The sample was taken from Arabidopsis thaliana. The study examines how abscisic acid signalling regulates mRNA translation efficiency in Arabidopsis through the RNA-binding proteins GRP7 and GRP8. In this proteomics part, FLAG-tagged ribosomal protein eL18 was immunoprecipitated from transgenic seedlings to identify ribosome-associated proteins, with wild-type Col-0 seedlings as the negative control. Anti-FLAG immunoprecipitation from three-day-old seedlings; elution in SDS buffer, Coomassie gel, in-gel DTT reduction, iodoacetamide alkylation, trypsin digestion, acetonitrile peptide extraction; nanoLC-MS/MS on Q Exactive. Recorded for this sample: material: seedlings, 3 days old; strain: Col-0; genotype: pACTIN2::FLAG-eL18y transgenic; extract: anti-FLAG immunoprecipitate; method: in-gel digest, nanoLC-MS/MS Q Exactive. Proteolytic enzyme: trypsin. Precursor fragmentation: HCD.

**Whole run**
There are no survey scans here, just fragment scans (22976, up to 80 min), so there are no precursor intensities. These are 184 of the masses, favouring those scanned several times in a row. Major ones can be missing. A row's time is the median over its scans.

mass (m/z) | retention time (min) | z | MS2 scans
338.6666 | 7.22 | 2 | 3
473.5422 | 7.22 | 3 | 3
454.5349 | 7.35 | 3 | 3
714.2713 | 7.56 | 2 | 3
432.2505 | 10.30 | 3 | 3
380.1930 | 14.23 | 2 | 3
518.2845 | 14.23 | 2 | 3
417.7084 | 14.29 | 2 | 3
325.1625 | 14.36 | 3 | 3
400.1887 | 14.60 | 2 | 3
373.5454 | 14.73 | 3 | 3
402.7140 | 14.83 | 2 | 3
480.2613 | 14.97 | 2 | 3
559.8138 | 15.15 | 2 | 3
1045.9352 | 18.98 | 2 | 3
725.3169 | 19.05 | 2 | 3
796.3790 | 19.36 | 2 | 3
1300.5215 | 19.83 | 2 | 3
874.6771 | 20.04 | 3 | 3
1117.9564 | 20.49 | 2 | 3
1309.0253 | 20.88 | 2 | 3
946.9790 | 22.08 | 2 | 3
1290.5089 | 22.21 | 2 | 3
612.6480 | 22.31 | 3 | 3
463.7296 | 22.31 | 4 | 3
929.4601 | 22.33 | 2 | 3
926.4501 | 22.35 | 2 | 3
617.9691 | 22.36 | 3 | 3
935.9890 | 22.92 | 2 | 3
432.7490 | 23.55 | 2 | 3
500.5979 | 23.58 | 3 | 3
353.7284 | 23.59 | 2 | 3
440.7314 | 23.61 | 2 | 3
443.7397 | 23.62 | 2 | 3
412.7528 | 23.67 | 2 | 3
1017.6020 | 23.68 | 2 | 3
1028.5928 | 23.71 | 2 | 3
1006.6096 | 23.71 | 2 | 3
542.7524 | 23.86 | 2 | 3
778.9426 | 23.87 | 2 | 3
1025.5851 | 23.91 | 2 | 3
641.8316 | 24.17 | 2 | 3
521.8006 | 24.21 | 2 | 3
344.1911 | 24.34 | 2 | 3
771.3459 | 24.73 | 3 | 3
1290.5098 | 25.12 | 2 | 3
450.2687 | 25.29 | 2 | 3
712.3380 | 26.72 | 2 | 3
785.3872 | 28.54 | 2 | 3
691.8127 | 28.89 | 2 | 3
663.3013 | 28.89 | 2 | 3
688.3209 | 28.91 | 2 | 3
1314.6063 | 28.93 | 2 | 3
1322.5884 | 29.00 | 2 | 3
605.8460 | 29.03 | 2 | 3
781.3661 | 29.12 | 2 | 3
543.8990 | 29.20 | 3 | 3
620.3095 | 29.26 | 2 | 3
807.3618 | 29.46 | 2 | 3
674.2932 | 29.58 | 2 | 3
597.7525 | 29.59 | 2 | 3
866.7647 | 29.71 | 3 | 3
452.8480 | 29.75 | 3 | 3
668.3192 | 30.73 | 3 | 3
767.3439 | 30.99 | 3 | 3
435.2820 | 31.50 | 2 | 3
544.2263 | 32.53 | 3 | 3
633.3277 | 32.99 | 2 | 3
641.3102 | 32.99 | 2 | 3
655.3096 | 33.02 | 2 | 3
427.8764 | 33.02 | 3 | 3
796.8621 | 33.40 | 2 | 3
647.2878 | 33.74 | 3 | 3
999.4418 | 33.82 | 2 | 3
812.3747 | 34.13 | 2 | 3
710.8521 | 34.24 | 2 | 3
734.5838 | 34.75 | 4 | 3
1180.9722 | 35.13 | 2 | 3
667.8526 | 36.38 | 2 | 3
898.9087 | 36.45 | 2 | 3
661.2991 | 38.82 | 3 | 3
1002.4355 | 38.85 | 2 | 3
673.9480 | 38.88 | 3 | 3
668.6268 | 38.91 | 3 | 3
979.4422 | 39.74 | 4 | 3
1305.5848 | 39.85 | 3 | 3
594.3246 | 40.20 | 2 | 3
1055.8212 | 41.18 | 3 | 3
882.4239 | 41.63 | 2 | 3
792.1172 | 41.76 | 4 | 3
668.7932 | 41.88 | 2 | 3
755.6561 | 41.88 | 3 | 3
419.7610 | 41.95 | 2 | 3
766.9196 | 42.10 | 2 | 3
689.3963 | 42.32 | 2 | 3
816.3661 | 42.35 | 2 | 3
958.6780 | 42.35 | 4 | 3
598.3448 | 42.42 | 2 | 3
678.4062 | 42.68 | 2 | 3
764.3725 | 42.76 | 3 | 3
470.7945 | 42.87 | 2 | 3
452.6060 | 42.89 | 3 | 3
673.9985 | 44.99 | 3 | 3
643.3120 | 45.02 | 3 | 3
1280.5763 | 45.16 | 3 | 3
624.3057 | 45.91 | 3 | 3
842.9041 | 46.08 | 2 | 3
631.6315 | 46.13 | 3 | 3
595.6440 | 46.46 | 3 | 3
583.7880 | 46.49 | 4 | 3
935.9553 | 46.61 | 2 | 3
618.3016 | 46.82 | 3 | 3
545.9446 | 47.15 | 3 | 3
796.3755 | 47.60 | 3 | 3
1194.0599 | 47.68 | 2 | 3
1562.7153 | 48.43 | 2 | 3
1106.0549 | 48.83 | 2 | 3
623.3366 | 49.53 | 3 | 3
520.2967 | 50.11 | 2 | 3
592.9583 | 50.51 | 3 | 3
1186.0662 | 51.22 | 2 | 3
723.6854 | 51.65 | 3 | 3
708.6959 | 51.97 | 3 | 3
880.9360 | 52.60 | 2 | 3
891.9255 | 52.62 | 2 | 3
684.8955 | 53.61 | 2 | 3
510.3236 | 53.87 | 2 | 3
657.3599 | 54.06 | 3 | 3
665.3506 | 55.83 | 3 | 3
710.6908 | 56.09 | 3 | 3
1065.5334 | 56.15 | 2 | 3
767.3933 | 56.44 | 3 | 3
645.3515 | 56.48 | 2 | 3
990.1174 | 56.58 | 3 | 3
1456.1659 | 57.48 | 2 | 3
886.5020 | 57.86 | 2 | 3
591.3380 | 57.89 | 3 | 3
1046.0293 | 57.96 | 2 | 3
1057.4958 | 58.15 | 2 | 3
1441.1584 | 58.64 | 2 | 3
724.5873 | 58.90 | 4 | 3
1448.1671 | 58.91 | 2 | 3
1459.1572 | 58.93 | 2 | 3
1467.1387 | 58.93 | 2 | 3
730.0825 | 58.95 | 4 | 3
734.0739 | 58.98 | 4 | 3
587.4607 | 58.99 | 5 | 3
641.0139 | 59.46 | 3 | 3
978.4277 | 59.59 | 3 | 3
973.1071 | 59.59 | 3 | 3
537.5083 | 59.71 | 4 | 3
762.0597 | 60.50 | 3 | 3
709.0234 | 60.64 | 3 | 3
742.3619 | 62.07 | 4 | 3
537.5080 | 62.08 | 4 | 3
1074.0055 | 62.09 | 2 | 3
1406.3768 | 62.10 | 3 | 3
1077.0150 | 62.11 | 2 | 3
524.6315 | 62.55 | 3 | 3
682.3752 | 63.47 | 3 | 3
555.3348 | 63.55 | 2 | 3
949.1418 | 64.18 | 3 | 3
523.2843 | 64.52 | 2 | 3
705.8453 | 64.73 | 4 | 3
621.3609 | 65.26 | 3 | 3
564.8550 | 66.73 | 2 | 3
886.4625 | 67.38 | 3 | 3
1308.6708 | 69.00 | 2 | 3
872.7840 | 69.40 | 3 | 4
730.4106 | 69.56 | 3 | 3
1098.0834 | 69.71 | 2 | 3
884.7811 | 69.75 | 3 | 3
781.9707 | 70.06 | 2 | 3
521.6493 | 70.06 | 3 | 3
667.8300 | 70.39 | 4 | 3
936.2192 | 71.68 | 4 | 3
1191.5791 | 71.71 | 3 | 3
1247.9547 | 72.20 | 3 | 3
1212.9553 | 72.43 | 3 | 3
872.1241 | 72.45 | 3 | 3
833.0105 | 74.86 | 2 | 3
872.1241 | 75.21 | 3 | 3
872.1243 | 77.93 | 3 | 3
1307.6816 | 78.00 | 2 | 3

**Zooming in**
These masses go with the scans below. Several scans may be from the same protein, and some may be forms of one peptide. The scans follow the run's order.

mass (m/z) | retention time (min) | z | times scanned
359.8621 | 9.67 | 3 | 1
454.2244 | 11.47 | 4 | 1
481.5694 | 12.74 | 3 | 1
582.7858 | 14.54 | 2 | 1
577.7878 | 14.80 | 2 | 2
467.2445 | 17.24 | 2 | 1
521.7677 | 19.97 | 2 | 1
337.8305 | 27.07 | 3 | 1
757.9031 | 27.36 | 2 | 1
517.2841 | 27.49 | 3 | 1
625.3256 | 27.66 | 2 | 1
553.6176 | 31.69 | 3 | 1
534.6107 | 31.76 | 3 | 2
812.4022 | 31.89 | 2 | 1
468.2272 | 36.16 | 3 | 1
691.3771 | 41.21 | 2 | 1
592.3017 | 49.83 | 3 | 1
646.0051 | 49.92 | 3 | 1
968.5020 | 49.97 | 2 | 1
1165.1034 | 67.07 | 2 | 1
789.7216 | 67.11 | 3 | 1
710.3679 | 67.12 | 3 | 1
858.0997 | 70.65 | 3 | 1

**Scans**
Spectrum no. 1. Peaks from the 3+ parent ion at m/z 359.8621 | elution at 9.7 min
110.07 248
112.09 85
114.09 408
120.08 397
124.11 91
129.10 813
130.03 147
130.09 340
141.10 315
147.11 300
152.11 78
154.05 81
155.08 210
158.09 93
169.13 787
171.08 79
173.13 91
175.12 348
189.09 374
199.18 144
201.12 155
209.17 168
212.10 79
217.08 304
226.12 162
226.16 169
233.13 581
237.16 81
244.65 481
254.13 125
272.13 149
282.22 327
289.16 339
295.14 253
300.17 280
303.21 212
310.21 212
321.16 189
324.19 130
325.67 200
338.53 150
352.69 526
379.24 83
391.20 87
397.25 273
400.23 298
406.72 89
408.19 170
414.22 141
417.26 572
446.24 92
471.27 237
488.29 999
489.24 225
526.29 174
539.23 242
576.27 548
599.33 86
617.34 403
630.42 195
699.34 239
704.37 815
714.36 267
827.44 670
Peak labels: 147.11 = y1, 303.21 = y2, 417.26 = y3, 488.29 = y4, 244.65 = y4^2, 617.34 = y5, 704.37 = y6, 352.69 = y6^2, 129.10 = y1-H2O, 130.09 = y1-NH3, 400.23 = y3-NH3, 471.27 = y4-NH3, 599.33 = y5-H2O, 300.17 = y5-H2O^2, 310.21 = b3-CH4SO, 397.25 = b4-CH4SO, 526.29 = b5-CH4SO, 233.13 = a2, 338.53 = precursor-CH4SO^3, 112.09 = Imm-R-NH3
ID: M(ox)IISEANRK, 0.99
Source protein: Small ribosomal subunit protein eS10x (RPS10C, Q9LTF2)

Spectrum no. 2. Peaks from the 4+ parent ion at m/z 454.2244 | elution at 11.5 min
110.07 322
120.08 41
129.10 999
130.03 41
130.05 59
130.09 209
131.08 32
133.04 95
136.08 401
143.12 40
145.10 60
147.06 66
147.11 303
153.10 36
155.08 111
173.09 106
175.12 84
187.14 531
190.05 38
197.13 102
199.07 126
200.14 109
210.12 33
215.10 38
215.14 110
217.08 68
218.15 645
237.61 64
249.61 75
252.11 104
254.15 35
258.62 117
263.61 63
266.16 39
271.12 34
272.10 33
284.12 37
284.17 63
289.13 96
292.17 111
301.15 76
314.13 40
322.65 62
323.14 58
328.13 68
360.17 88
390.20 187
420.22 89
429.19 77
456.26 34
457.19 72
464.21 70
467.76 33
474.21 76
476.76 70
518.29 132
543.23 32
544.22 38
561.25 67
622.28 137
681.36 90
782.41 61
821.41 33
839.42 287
Peak labels: 147.11 = y1, 218.15 = y2, 390.20 = y4, 518.29 = y5, 681.36 = y6, 782.41 = y7, 839.42 = y8, 420.22 = y8^2, 476.76 = y9^2, 289.13 = b2, 360.17 = b3, 474.21 = b4, 237.61 = b4^2, 561.25 = b5, 129.10 = y1-H2O, 130.09 = y1-NH3, 200.14 = y2-H2O, 821.41 = y8-H2O, 467.76 = y9-H2O^2, 271.12 = b2-H2O, 272.10 = b2-NH3, 457.19 = b4-NH3, 543.23 = b5-H2O, 544.22 = b5-NH3, 133.04 = a1, 145.10 = internal AT-CO, 155.08 = internal AT-H2O, 173.09 = internal AT, 187.14 = internal TL-CO, 197.13 = internal TL-H2O, 199.07 = internal SE-H2O, 215.14 = internal TL, 217.08 = internal SE, 292.17 = internal YK, 301.15 = internal KGD, 464.21 = internal YKGD, 136.08 = Imm-Y
ID: C(cam)KANSEATLGTYKGDAK, 0.99
Source protein: Fructose-bisphosphate aldolase 8, cytosolic (FBA8, Q9LF98)

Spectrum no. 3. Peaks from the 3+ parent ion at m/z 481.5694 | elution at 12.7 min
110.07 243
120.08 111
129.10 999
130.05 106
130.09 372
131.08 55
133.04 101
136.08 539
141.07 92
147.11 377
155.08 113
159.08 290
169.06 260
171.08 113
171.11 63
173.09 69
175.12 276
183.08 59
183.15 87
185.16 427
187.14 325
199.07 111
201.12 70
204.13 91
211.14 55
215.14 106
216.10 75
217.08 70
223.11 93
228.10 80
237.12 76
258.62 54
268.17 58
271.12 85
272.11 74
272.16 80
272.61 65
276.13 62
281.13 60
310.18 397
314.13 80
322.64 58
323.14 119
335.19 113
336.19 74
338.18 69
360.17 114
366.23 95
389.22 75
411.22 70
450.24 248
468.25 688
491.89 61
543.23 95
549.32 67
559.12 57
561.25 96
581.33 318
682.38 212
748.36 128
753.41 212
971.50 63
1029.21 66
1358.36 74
Relative to scan 2, the neutral mass is about 371.18 Da lighter. Shared peaks include scan 2's b3, b5 and y1. Shifted by that mass: that scan's y6 to 310.18 (y2 here), y7 to 411.22 (y3 here), y8 to 468.25 (y4 here).
Peak labels: 147.11 = y1, 310.18 = y2, 411.22 = y3, 468.25 = y4, 581.33 = y5, 682.38 = y6, 753.41 = y7, 360.17 = b3, 561.25 = b5, 281.13 = b5^2, 129.10 = y1-H2O, 130.09 = y1-NH3, 450.24 = y4-H2O, 271.12 = b2-H2O, 272.11 = b2-NH3, 543.23 = b5-H2O, 272.61 = b5-NH3^2, 133.04 = a1, 131.08 = internal GT-CO, 141.07 = internal GT-H2O, 155.08 = internal AT-H2O, 159.08 = internal GT, 171.11 = internal LG, 173.09 = internal AT, 187.14 = internal TL-CO, 199.07 = internal SE-H2O, 215.14 = internal TL, 217.08 = internal SE, 272.16 = internal TLG, 136.08 = Imm-Y
ID: C(cam)KANSEATLGTYK, 0.99
Source protein: Fructose-bisphosphate aldolase 8, cytosolic (FBA8, Q9LF98)

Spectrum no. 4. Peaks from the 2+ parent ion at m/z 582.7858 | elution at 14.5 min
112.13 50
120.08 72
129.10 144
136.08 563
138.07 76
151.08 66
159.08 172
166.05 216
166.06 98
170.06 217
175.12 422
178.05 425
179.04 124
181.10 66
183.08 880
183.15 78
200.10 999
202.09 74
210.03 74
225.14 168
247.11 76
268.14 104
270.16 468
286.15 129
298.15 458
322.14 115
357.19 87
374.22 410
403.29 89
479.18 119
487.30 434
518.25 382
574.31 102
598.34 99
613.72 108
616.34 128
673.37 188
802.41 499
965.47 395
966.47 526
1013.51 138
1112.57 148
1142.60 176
Peak labels: 175.12 = y1, 374.22 = y3, 487.30 = y4, 616.34 = y5, 802.41 = y6, 965.47 = y7, 200.10 = b2, 286.15 = y2-NH3, 357.19 = y3-NH3, 598.34 = y5-H2O, 183.08 = b2-NH3, 479.18 = internal YE(cam)E, 136.08 = Imm-Y
ID: AQYE(cam)EIAQR, 0.65; or AQYEE(cam)IAQR, 0.10
Source protein: Keratin, type II cytoskeletal 2 epidermal (KRT2, P35908, Homo sapiens) (or a close relative), a common contaminant, if the peptide is right

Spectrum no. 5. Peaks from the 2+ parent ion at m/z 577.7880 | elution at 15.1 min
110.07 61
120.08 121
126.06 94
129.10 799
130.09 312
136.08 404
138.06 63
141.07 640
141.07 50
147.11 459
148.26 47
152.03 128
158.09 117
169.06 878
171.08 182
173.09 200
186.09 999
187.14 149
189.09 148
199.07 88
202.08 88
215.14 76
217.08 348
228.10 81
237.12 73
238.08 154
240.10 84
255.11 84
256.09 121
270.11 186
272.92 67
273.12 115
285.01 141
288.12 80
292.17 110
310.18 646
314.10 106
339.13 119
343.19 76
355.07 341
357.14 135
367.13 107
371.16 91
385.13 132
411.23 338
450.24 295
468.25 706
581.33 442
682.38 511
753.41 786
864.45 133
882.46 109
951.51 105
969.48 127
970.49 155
Relative to scan 3, this peptide measures about 288.12 Da lighter. Recurring here: scan 3's y1, y2, y3, y4, y5, y6 and y7. Moved by the same mass: that scan's b5 to 273.12 (b3 here).
Peak labels: 147.11 = y1, 310.18 = y2, 411.23 = y3, 468.25 = y4, 581.33 = y5, 682.38 = y6, 753.41 = y7, 882.46 = y8, 969.48 = y9, 186.09 = b2, 273.12 = b3, 129.10 = y1-H2O, 130.09 = y1-NH3, 292.17 = y2-H2O, 450.24 = y4-H2O, 864.45 = y8-H2O, 169.06 = b2-NH3, 255.11 = b3-H2O, 256.09 = b3-NH3, 385.13 = b4-NH3, 158.09 = a2, 173.09 = internal AT, 187.14 = internal TL-CO, 189.09 = internal SE-CO, 199.07 = internal SE-H2O, 202.08 = internal NS, 215.14 = internal TL, 217.08 = internal SE, 270.11 = internal SEA-H2O, 288.12 = internal SEA, 136.08 = Imm-Y
ID: ANSEATLGTYK, 0.99
Source protein: Fructose-bisphosphate aldolase 8, cytosolic (FBA8, Q9LF98)

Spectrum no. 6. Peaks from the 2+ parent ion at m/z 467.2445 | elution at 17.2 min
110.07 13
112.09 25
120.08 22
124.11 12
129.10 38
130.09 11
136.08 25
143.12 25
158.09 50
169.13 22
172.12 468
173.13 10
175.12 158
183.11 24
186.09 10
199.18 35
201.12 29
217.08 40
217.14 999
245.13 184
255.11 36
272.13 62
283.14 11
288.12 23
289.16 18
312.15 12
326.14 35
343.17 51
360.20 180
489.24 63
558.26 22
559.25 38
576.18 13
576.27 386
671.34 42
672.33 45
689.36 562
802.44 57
Peak labels: 175.12 = y1, 289.16 = y2, 360.20 = y3, 489.24 = y4, 576.27 = y5, 689.36 = y6, 802.44 = y7, 245.13 = b2, 158.09 = y1-NH3, 272.13 = y2-NH3, 343.17 = y3-NH3, 558.26 = y5-H2O, 559.25 = y5-NH3, 671.34 = y6-H2O, 672.33 = y6-NH3, 217.14 = a2, 183.11 = internal IS-H2O, 186.09 = internal AN, 201.12 = internal IS, 217.08 = internal SE, 288.12 = internal SEA, 112.09 = Imm-R-NH3
ID: MIISEANR, 0.99
Source protein: Small ribosomal subunit protein eS10x (RPS10C, Q9LTF2)

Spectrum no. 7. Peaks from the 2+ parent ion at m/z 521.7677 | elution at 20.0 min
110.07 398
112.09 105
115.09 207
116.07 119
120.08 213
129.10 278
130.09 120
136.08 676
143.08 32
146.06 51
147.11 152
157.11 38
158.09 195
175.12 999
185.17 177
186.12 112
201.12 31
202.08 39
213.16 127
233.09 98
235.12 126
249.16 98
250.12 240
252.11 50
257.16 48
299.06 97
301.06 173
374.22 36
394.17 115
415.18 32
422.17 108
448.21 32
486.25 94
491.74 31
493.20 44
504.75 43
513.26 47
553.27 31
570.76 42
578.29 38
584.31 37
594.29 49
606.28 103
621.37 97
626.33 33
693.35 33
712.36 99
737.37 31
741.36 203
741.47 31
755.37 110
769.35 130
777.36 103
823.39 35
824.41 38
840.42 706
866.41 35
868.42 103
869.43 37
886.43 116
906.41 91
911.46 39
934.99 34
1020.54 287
Peak labels: 175.12 = y1, 621.37 = y5, 486.25 = y8^2, 143.08 = b2, 422.17 = b4, 493.20 = b5, 606.28 = b6, 769.35 = b7, 868.42 = b8, 157.11 = y1-H2O, 158.09 = y1-NH3, 257.16 = y2-NH3, 755.37 = y6-NH3, 115.09 = a2, 394.17 = a4, 578.29 = a6, 741.36 = a7, 840.42 = a8, 513.26 = precursor-NH3^2, 112.09 = Imm-R-NH3, 136.08 = Imm-Y
ID: AAQEALYVR + a sodium ion in place of a proton (+21.982 Da) (site open), 0.90
Source protein: Fructose-bisphosphate aldolase 8, cytosolic (FBA8, Q9LF98)

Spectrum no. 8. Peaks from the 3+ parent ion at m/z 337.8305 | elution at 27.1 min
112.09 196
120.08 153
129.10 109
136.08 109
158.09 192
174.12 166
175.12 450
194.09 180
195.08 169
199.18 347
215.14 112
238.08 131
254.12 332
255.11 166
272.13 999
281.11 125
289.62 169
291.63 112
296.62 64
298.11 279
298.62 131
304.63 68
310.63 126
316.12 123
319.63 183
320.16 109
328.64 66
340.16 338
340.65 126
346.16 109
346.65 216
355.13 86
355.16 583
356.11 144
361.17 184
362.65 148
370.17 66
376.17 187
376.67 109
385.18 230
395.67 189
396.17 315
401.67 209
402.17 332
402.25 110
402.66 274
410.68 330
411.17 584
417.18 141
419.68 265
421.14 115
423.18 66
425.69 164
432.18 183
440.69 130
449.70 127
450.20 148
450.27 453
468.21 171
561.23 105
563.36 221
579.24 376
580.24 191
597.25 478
Peak labels: 175.12 = y1, 402.25 = y3, 328.64 = y5^2, 385.18 = y6^2, 449.70 = y7^2, 158.09 = y1-NH3, 272.13 = y2-NH3, 319.63 = y5-H2O^2, 376.17 = y6-H2O^2, 376.67 = y6-NH3^2, 440.69 = y7-H2O^2, 215.14 = a2, 112.09 = Imm-R-NH3
ID: IEISELNR + a calcium ion in place of two protons (+37.947 Da) (site open), 0.90
Source protein: Keratin, type II cytoskeletal 2 epidermal (KRT2, P35908, Homo sapiens) (or a close relative), a common contaminant

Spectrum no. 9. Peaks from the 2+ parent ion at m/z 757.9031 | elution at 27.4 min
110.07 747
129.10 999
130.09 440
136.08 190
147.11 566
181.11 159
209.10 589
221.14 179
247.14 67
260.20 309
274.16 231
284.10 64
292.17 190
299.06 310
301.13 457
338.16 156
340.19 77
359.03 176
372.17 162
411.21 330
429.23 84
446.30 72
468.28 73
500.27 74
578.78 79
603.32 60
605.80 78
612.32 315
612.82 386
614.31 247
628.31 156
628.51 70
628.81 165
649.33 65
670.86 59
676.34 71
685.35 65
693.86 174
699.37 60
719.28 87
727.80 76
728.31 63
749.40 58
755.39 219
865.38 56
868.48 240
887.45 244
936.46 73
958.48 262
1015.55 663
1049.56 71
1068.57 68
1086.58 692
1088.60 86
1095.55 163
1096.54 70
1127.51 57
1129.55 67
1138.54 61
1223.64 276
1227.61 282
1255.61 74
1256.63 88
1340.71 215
Peak labels: 147.11 = y1, 260.20 = y2, 446.30 = y4, 755.39 = y7, 868.48 = y8, 1015.55 = y9, 1086.58 = y10, 1223.64 = y11, 612.32 = y11^2, 693.86 = y12^2, 292.17 = b2, 429.23 = b3, 500.27 = b4, 578.78 = b10^2, 1255.61 = b11, 628.31 = b11^2, 129.10 = y1-H2O, 130.09 = y1-NH3, 1068.57 = y10-H2O, 603.32 = y11-H2O^2, 685.35 = y12-NH3^2, 274.16 = b2-H2O, 411.21 = b3-H2O, 1138.54 = b10-H2O, 676.34 = b12-NH3^2, 1227.61 = a11, 749.40 = precursor-NH3^2, 181.11 = internal HA-CO, 209.10 = internal HA, 301.13 = internal YH, 372.17 = internal YHA, 110.07 = Imm-H, 136.08 = Imm-Y, 612.82 = y11^2 M+1, 628.81 = b11^2 M+1
ID: KYHAFLASESVIK plus a sodium ion in place of a proton (+21.982 Da), site not determined, 0.90
Source protein: Large ribosomal subunit protein uL1z (RPL10AA, Q8VZB9)

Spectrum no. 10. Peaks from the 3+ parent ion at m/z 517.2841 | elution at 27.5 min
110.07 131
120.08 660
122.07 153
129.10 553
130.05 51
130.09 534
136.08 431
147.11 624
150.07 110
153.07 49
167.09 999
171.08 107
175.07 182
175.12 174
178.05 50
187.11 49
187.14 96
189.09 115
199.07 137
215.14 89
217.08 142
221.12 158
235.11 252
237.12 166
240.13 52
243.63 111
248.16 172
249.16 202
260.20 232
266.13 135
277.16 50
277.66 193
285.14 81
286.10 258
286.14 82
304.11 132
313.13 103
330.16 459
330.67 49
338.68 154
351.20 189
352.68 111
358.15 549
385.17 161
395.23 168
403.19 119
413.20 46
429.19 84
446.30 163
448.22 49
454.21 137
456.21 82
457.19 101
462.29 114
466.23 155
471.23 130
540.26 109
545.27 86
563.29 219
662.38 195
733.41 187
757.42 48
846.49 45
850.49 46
Compared with scan 9, this peptide measures about 35.04 Da heavier. The peaks in common include scan 9's y1, y2 and y4.
Peak labels: 147.11 = y1, 260.20 = y2, 446.30 = y4, 662.38 = y6, 733.41 = y7, 846.49 = y8, 243.63 = b3^2, 352.68 = b5^2, 129.10 = y1-H2O, 130.09 = y1-NH3, 215.14 = y4-NH3^2, 235.11 = b3-NH3^2, 540.26 = b4-NH3, 286.10 = internal SES-H2O, 304.11 = internal SES, 413.20 = internal H(cam)AF, 429.19 = internal YH(cam)A, 110.07 = Imm-H, 120.08 = Imm-F, 136.08 = Imm-Y
ID: KYH(cam)AFLASESVIK, 0.60; or K(cam)YHAFLASESVIK, 0.05; or (cam)-KYHAFLASESVIK, 0.05
Source protein: Large ribosomal subunit protein uL1z (RPL10AA, Q8VZB9), if the peptide is right

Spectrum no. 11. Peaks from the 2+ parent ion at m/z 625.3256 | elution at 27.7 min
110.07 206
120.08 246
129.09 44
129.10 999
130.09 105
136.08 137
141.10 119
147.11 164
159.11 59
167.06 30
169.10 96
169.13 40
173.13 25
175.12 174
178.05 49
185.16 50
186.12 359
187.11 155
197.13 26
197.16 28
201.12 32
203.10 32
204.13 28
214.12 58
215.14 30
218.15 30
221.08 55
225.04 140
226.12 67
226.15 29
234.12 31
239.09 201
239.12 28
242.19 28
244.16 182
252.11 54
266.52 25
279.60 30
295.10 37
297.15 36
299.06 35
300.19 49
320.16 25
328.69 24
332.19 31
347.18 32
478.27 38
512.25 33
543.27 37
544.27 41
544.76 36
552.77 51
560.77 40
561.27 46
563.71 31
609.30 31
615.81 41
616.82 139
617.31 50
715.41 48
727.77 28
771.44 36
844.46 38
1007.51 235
Peak labels: -
ID: no confident match

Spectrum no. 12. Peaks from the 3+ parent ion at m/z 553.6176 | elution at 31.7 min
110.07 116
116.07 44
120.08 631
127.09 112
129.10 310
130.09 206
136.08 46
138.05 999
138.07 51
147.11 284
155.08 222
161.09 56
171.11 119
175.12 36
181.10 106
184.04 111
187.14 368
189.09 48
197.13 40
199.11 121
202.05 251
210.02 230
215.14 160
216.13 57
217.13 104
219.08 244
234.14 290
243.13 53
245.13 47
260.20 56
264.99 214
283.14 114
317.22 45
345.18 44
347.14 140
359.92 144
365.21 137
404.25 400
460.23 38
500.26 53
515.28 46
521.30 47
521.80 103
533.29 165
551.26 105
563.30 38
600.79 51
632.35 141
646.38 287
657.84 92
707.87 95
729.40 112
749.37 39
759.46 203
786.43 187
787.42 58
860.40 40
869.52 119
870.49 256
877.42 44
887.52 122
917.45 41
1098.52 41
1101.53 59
Peak labels: 147.11 = y1, 234.14 = y2, 563.30 = y5, 749.37 = y6, 877.42 = y7, 1101.53 = y9, 551.26 = y9^2, 600.79 = y10^2, 707.87 = y12^2, 245.13 = b2, 129.10 = y1-H2O, 130.09 = y1-NH3, 216.13 = y2-H2O, 345.18 = y3-H2O, 860.40 = y7-NH3, 217.13 = a2, 110.07 = Imm-H, 120.08 = Imm-F
ID: FPTLVSHQE(cam)SLESK, 0.60; or FPTLVSHQESLE(cam)SK, 0.10
Source protein: Large ribosomal subunit protein uL1z (RPL10AA, Q8VZB9) (or a close relative), if the peptide is right

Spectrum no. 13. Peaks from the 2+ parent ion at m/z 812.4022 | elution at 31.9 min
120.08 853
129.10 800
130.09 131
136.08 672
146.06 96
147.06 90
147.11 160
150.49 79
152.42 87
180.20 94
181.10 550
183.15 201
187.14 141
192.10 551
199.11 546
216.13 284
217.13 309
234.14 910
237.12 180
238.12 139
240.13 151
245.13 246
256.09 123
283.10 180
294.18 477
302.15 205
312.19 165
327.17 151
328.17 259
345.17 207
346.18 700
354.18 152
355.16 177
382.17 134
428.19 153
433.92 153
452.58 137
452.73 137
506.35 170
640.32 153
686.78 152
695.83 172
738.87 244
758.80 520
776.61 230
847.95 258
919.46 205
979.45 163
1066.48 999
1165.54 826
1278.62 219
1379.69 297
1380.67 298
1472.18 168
Peak labels: 147.11 = y1, 234.14 = y2, 979.45 = y8, 1066.48 = y9, 1165.54 = y10, 1278.62 = y11, 1379.69 = y12, 738.87 = y13^2, 245.13 = b2, 346.18 = b3, 695.83 = b12^2, 129.10 = y1-H2O, 130.09 = y1-NH3, 216.13 = y2-H2O, 345.17 = y3-H2O, 328.17 = b3-H2O, 217.13 = a2, 181.10 = internal PT-H2O, 199.11 = internal PT, 294.18 = internal PTL-H2O, 312.19 = internal PTL, 120.08 = Imm-F
ID: FPTLVSHQESLESK with a sodium ion in place of a proton (+21.982 Da); the site is not settled, 0.90
Source protein: Large ribosomal subunit protein uL1z (RPL10AA, Q8VZB9) (or a close relative)

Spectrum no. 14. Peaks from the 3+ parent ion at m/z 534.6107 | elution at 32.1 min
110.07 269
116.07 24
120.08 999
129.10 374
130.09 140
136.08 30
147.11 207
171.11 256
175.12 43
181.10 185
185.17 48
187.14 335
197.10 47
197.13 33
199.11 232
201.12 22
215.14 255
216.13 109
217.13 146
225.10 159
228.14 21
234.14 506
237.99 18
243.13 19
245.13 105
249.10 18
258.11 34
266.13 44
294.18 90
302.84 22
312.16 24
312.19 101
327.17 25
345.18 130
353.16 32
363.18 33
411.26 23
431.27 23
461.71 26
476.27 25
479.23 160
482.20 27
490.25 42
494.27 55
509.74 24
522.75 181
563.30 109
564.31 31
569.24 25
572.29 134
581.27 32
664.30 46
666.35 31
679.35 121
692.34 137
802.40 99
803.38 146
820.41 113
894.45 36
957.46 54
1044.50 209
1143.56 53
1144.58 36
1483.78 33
Compared with scan 13, this peptide measures about 21.98 Da lighter. The peaks in common include scan 13's b2, y1 and y2. Moved by the same mass: scan 13's y8 to 957.46, y9 to 1044.50, y10 to 1143.56.
Peak labels: 147.11 = y1, 234.14 = y2, 363.18 = y3, 476.27 = y4, 563.30 = y5, 692.34 = y6, 820.41 = y7, 957.46 = y8, 479.23 = y8^2, 1044.50 = y9, 522.75 = y9^2, 1143.56 = y10, 572.29 = y10^2, 679.35 = y12^2, 245.13 = b2, 129.10 = y1-H2O, 130.09 = y1-NH3, 216.13 = y2-H2O, 345.18 = y3-H2O, 802.40 = y7-H2O, 803.38 = y7-NH3, 217.13 = a2, 171.11 = internal PT-CO, 181.10 = internal PT-H2O, 187.14 = internal TL-CO, 197.10 = internal SH-CO, 197.13 = internal TL-H2O, 199.11 = internal PT, 201.12 = internal SL, 215.14 = internal TL, 225.10 = internal SH, 243.13 = internal LE, 258.11 = internal QE, 266.13 = internal HQ, 294.18 = internal PTL-H2O, 312.19 = internal PTL, 353.16 = internal SHQ, 411.26 = internal PTLV, 482.20 = internal SHQE, 110.07 = Imm-H, 120.08 = Imm-F
ID: FPTLVSHQESLESK, 0.99
Source protein: Large ribosomal subunit protein uL1z (RPL10AA, Q8VZB9) (or a close relative)

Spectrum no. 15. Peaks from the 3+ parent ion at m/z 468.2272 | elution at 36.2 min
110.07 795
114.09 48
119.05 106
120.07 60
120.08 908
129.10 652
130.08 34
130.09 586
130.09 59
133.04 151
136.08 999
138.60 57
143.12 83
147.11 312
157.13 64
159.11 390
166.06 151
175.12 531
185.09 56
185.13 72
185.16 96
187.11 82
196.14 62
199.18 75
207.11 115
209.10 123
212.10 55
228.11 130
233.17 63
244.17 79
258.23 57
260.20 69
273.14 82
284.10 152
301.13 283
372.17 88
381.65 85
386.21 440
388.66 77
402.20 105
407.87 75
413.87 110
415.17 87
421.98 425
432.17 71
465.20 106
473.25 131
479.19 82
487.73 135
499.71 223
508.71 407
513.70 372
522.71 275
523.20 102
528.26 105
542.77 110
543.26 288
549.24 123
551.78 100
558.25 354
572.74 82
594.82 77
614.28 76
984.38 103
Against scan 9, this peptide measures about 112.13 Da lighter. Recurring here: that scan's y1 and y2. Shifted by that mass, divided by the ion's charge: scan 9's b10^2 to 522.71 (b9^2 here).
Peak labels: 147.11 = y1, 260.20 = y2, 551.78 = y10^2, 413.87 = y11^3, 301.13 = b2, 372.17 = b3, 479.19 = b8^2, 522.71 = b9^2, 129.10 = y1-H2O, 130.09 = y1-NH3, 542.77 = y10-H2O^2, 513.70 = b9-H2O^2, 273.14 = a2, 157.13 = internal LA-CO, 159.11 = internal SV-CO, 185.13 = internal LA, 187.11 = internal SV, 209.10 = internal HA, 110.07 = Imm-H, 120.08 = Imm-F, 136.08 = Imm-Y
ID: YHAFLASESVIK with a calcium ion in place of two protons (+37.947 Da); the site is not settled, 0.90
Source protein: Large ribosomal subunit protein uL1z (RPL10AA, Q8VZB9) (or a close relative)

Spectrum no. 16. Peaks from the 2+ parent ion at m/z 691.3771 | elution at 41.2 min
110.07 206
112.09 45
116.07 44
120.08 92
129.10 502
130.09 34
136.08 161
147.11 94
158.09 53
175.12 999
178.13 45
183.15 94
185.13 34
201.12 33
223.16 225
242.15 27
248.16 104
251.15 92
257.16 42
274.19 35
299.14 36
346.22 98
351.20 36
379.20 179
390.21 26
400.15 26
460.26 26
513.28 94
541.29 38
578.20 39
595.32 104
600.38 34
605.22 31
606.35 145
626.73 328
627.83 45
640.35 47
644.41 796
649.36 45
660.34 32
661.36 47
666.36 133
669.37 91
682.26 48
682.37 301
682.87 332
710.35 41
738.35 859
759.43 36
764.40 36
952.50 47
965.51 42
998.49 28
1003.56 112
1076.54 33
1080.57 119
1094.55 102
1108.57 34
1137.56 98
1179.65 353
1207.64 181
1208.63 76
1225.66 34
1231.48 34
Peak labels: 175.12 = y1, 274.19 = y2, 644.41 = y6, 1003.56 = y9, 379.20 = b3, 738.35 = b6, 1108.57 = b10, 1207.64 = b11, 158.09 = y1-NH3, 257.16 = y2-NH3, 1137.56 = y10-NH3, 595.32 = b11-H2O^2, 351.20 = a3, 710.35 = a6, 1080.57 = a10, 1179.65 = a11, 682.37 = precursor-H2O^2, 682.87 = precursor-NH3^2, 201.12 = internal VT, 112.09 = Imm-R-NH3
ID: KVEMLDGVTIVR + a sodium ion in place of a proton (+21.982 Da) (site open), 0.40
Source protein: Large ribosomal subunit protein uL6z/uL6y (RPL9B, P49209), if the peptide is right

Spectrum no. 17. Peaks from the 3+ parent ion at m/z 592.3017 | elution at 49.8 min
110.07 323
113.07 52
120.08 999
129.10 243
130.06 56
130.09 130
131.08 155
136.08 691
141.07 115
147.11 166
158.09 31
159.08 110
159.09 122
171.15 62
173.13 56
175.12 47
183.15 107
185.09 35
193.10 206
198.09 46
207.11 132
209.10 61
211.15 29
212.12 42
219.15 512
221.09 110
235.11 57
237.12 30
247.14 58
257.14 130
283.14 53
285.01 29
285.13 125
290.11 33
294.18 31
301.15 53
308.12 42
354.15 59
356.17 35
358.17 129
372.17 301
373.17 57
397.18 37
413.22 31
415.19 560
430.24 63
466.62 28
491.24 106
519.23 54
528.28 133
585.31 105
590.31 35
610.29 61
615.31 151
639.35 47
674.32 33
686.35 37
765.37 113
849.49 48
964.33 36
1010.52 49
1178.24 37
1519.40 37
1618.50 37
Peak labels: 147.11 = y1, 301.15 = y3, 358.17 = y4, 415.19 = y5, 528.28 = y6, 615.31 = y7, 686.35 = y8, 1010.52 = y11, 247.14 = b2, 765.37 = b6, 129.10 = y1-H2O, 130.09 = y1-NH3, 283.14 = y3-H2O, 397.18 = y5-H2O, 219.15 = a2, 131.08 = internal AS-CO, 141.07 = internal AS-H2O, 159.08 = internal AS, 207.11 = internal YA-CO, 209.10 = internal AH, 235.11 = internal YA, 257.14 = internal HF-CO, 285.13 = internal HF, 356.17 = internal AHF, 372.17 = internal YAH, 519.23 = internal YAHF, 110.07 = Imm-H, 120.08 = Imm-F, 136.08 = Imm-Y
ID: FVYAHFPINASIGGD(-h2o)GK, 0.85
Source protein: Large ribosomal subunit protein uL6z/uL6y (RPL9B, P49209)

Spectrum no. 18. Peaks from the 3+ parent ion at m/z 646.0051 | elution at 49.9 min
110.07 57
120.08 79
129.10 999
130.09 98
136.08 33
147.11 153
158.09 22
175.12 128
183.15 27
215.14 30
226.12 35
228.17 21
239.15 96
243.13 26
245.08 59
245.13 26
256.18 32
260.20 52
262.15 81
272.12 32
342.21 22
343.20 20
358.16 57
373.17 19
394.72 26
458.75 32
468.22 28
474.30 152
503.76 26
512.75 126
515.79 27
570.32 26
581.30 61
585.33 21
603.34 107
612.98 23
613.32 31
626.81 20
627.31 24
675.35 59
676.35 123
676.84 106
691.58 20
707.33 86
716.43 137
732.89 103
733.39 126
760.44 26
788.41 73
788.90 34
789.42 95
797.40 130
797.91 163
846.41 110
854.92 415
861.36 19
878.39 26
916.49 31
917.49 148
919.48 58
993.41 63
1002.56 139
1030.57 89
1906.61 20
Peak labels: 175.12 = y1, 262.15 = y2, 474.30 = y4, 603.34 = y5, 716.43 = y6, 512.75 = y9^2, 626.81 = y11^2, 676.35 = y12^2, 732.89 = y13^2, 797.40 = y14^2, 854.92 = y15^2, 612.98 = y16^3, 228.17 = b2, 343.20 = b3, 585.33 = b5, 788.41 = b14^2, 158.09 = y1-NH3, 245.13 = y2-NH3, 503.76 = y9-H2O^2, 788.90 = y14-NH3^2, 846.41 = y15-NH3^2, 358.16 = internal DEI, 373.17 = internal KDE, 627.31 = y11^2 M+1, 733.39 = y13^2 M+1, 797.91 = y14^2 M+1
ID: VKDEIVLDGNDIELVSR, carrying a sodium ion in place of a proton (+21.982 Da) at an undetermined site, 0.90
Source protein: Large ribosomal subunit protein uL6z/uL6y (RPL9B, P49209)

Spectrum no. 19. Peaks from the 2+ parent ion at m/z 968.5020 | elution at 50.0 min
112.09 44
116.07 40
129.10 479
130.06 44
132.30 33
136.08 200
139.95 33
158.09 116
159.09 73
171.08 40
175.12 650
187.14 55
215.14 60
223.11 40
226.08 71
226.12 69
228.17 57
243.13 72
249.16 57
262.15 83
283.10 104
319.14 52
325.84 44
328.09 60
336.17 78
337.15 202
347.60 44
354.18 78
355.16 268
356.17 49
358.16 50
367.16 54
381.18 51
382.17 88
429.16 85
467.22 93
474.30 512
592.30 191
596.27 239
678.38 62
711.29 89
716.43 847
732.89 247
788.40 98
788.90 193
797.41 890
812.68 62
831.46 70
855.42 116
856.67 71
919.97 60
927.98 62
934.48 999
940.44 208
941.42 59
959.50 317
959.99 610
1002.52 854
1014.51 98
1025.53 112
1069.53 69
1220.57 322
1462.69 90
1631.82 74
Peak labels: -
ID: none found

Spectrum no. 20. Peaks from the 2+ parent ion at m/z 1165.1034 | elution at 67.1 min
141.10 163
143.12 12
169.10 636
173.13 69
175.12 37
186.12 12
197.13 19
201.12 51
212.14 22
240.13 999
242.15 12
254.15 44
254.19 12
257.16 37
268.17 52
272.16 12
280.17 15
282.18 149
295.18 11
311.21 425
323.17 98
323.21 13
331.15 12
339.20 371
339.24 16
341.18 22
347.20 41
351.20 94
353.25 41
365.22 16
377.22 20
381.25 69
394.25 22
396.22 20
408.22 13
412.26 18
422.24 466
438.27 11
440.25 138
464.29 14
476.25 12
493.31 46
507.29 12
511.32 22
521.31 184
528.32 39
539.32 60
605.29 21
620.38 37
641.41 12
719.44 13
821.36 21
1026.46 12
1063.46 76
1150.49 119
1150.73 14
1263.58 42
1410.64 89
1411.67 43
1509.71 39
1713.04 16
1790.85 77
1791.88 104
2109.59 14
Peak labels: 175.12 = y1, 347.20 = y3, 476.25 = y4, 605.29 = y5, 821.36 = y7, 1063.46 = y10, 1150.49 = y11, 1263.58 = y12, 1410.64 = y13, 1509.71 = y14, 201.12 = b2, 440.25 = b5, 539.32 = b6, 280.17 = b3-H2O, 351.20 = b4-H2O, 422.24 = b5-H2O, 521.31 = b6-H2O, 173.13 = a2, 412.26 = a5, 511.32 = a6, 240.13 = internal PAA, 242.15 = internal AAV, 268.17 = internal VPA, 282.18 = internal PAI, 339.20 = internal VPAA, 381.25 = internal VPAI, 507.29 = internal PAAVPA, 528.32 = internal PAIVF, 641.41 = internal PAIVFL
ID: TVPAAVPAIVFLSGGQSEEEATR, 0.99
Source protein: Fructose-bisphosphate aldolase 8, cytosolic (FBA8, Q9LF98) (or a close relative)

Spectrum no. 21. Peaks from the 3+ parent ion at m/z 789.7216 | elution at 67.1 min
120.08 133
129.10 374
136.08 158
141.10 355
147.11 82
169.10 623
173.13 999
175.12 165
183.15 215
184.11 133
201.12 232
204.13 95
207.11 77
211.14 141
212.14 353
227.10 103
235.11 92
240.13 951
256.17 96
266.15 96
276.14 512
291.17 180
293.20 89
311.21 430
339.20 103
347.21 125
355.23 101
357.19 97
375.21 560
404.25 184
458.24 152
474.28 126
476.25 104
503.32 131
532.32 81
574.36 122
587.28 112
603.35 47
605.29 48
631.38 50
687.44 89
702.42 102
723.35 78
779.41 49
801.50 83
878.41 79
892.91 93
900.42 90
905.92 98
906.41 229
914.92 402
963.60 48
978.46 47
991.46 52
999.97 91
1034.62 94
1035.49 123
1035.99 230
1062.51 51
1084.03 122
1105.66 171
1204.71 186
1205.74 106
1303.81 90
Peak labels: 175.12 = y1, 347.21 = y3, 476.25 = y4, 605.29 = y5, 914.92 = y17^2, 999.97 = y19^2, 1035.49 = y20^2, 1084.03 = y21^2, 201.12 = b2, 458.24 = y4-H2O, 587.28 = y5-H2O, 905.92 = y17-H2O^2, 906.41 = y17-NH3^2, 991.46 = y19-NH3^2, 173.13 = a2, 240.13 = internal PAA, 339.20 = internal VPAA, 120.08 = Imm-F, 1035.99 = y20^2 M+1
ID: TVPAAVPAIVFLSGGQSEEEATR, carrying a calcium ion in place of two protons (+37.947 Da) at an undetermined site, 0.40
Source protein: Fructose-bisphosphate aldolase 8, cytosolic (FBA8, Q9LF98) (or a close relative), if the peptide is right

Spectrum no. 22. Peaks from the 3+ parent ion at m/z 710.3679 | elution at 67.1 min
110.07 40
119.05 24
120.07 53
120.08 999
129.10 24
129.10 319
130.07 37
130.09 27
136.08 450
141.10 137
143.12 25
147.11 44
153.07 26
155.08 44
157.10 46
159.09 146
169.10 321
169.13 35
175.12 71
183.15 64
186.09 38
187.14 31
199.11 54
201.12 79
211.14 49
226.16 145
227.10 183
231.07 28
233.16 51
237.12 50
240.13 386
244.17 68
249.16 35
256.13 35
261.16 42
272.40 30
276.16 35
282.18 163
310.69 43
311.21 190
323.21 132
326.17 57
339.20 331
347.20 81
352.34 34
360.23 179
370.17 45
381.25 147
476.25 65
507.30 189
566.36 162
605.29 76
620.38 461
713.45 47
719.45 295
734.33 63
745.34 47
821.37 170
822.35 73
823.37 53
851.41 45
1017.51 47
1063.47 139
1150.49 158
Compared with scan 20, this peptide measures about 200.11 Da lighter. Recurring here: that scan's y1, y3, y4, y5, y7, y10 and y11. Moved by the same mass: scan 20's b5 to 240.13 (b3 here), b6 to 339.20 (b4 here).
Peak labels: 175.12 = y1, 276.16 = y2, 347.20 = y3, 476.25 = y4, 605.29 = y5, 734.33 = y6, 821.37 = y7, 1063.47 = y10, 1150.49 = y11, 169.10 = b2, 240.13 = b3, 339.20 = b4, 507.30 = b6, 620.38 = b7, 719.45 = b8, 141.10 = a2, 311.21 = a4, 186.09 = internal GQ, 201.12 = internal LS, 233.16 = internal FL-CO, 261.16 = internal FL, 282.18 = internal PAI, 360.23 = internal IVF, 381.25 = internal VPAI, 120.08 = Imm-F
ID: PAAVPAIVFLSGGQSEEEATR, 0.99
Source protein: Fructose-bisphosphate aldolase 8, cytosolic (FBA8, Q9LF98) (or a close relative)

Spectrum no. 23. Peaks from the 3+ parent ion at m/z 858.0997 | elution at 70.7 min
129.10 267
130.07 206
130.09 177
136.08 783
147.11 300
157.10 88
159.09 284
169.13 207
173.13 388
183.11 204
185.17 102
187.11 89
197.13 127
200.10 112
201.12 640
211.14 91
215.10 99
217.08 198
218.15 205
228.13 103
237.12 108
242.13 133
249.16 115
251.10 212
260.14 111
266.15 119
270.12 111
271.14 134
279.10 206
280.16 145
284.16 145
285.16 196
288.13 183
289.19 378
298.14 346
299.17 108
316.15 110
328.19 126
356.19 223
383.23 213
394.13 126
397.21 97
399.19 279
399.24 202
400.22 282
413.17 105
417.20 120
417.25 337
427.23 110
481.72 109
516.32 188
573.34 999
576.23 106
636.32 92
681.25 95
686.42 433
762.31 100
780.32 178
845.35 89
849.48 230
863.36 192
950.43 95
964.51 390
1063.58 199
Peak labels: 147.11 = y1, 218.15 = y2, 289.19 = y3, 417.25 = y4, 516.32 = y5, 573.34 = y6, 686.42 = y7, 849.48 = y8, 964.51 = y9, 1063.58 = y10, 288.13 = b2, 681.25 = b5, 780.32 = b6, 129.10 = y1-H2O, 130.09 = y1-NH3, 201.12 = y2-NH3, 399.24 = y4-H2O, 400.22 = y4-NH3, 270.12 = b2-H2O, 762.31 = b6-H2O, 863.36 = b7-H2O, 260.14 = a2, 157.10 = internal GV, 187.11 = internal DV-CO, 200.10 = internal QA, 215.10 = internal DV, 217.08 = internal TD, 228.13 = internal VQ, 251.10 = internal YD-CO, 271.14 = internal QAA, 279.10 = internal YD, 285.16 = internal GVQ, 298.14 = internal DVT-H2O, 299.17 = internal VQA, 316.15 = internal DVT, 328.19 = internal LVD, 356.19 = internal GVQA, 394.13 = internal YDD, 417.20 = internal TVTD, 136.08 = Imm-Y, 159.09 = Imm-W
ID: WTYDDVTVTDISLVDYIGVQAAK, 0.99
Source protein: Small ribosomal subunit protein uS7y (RPS5B, P51427)

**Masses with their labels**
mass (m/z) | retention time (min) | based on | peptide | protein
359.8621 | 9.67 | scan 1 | M(ox)IISEANRK | RPS10C
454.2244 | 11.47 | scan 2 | C(cam)KANSEATLGTYKGDAK | FBA8
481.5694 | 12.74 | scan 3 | C(cam)KANSEATLGTYK | FBA8
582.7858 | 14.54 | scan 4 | AQYE(cam)EIAQR (uncertain) | KRT2 of Homo sapiens (or a close relative), a contaminant, if the peptide is right
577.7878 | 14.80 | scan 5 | ANSEATLGTYK | FBA8
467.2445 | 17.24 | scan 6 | MIISEANR | RPS10C
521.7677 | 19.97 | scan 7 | AAQEALYVR with a sodium ion in place of a proton (+21.982 Da) (unlocalised) | FBA8
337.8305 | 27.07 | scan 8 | IEISELNR with a calcium ion in place of two protons (+37.947 Da); the site is not settled | KRT2 of Homo sapiens (or a close relative), a contaminant
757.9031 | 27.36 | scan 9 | KYHAFLASESVIK, carrying a sodium ion in place of a proton (+21.982 Da) at an undetermined site | RPL10AA
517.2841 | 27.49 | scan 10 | KYH(cam)AFLASESVIK (uncertain) | RPL10AA, if the peptide is right
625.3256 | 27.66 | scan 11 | no label | -
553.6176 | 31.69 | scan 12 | FPTLVSHQE(cam)SLESK (uncertain) | RPL10AA (or a close relative), if the peptide is right
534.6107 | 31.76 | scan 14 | FPTLVSHQESLESK | RPL10AA (or a close relative)
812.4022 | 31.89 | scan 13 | FPTLVSHQESLESK, carrying a sodium ion in place of a proton (+21.982 Da) at an undetermined site | RPL10AA (or a close relative)
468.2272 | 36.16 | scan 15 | YHAFLASESVIK with a calcium ion in place of two protons (+37.947 Da); the site is not settled | RPL10AA (or a close relative)
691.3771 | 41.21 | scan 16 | KVEMLDGVTIVR and a sodium ion in place of a proton (+21.982 Da), position not fixed by the fragments (only a guess) | RPL9B, if the peptide is right
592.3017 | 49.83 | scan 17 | FVYAHFPINASIGGD(-h2o)GK | RPL9B
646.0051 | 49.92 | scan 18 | VKDEIVLDGNDIELVSR, carrying a sodium ion in place of a proton (+21.982 Da) at an undetermined site | RPL9B
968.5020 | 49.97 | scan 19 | no label | -
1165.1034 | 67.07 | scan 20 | TVPAAVPAIVFLSGGQSEEEATR | FBA8 (or a close relative)
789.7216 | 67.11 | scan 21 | TVPAAVPAIVFLSGGQSEEEATR plus a calcium ion in place of two protons (+37.947 Da), site not determined (only a guess) | FBA8 (or a close relative), if the peptide is right
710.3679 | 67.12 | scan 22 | PAAVPAIVFLSGGQSEEEATR | FBA8 (or a close relative)
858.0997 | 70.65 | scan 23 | WTYDDVTVTDISLVDYIGVQAAK | RPS5B

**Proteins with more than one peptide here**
- Scans 1 and 6: 2 peptides of Small ribosomal subunit protein eS10x (RPS10C, Q9LTF2). These scans cover residues 1-9 of its 179 residues.
- Scans 2, 3, 5, 7, 20 and 22: 6 peptides of Fructose-bisphosphate aldolase 8, cytosolic (FBA8, Q9LF98). These scans cover residues 254-276 and 317-342 of its 358 residues. 2 of the peptides could also come from a close relative. Scan 21 may belong here too.
- Scans 9, 13, 14 and 15: 3 peptides of Large ribosomal subunit protein uL1z (RPL10AA, Q8VZB9). These scans cover residues 105-117 and 133-146 of its 216 residues. 2 of the peptides could also come from a close relative. Scans 10 and 12 may belong here too.
- Scans 17 and 18: 2 peptides of Large ribosomal subunit protein uL6z/uL6y (RPL9B, P49209). These scans cover residues 97-113 and 143-159 of its 194 residues. Scan 16 may belong here too.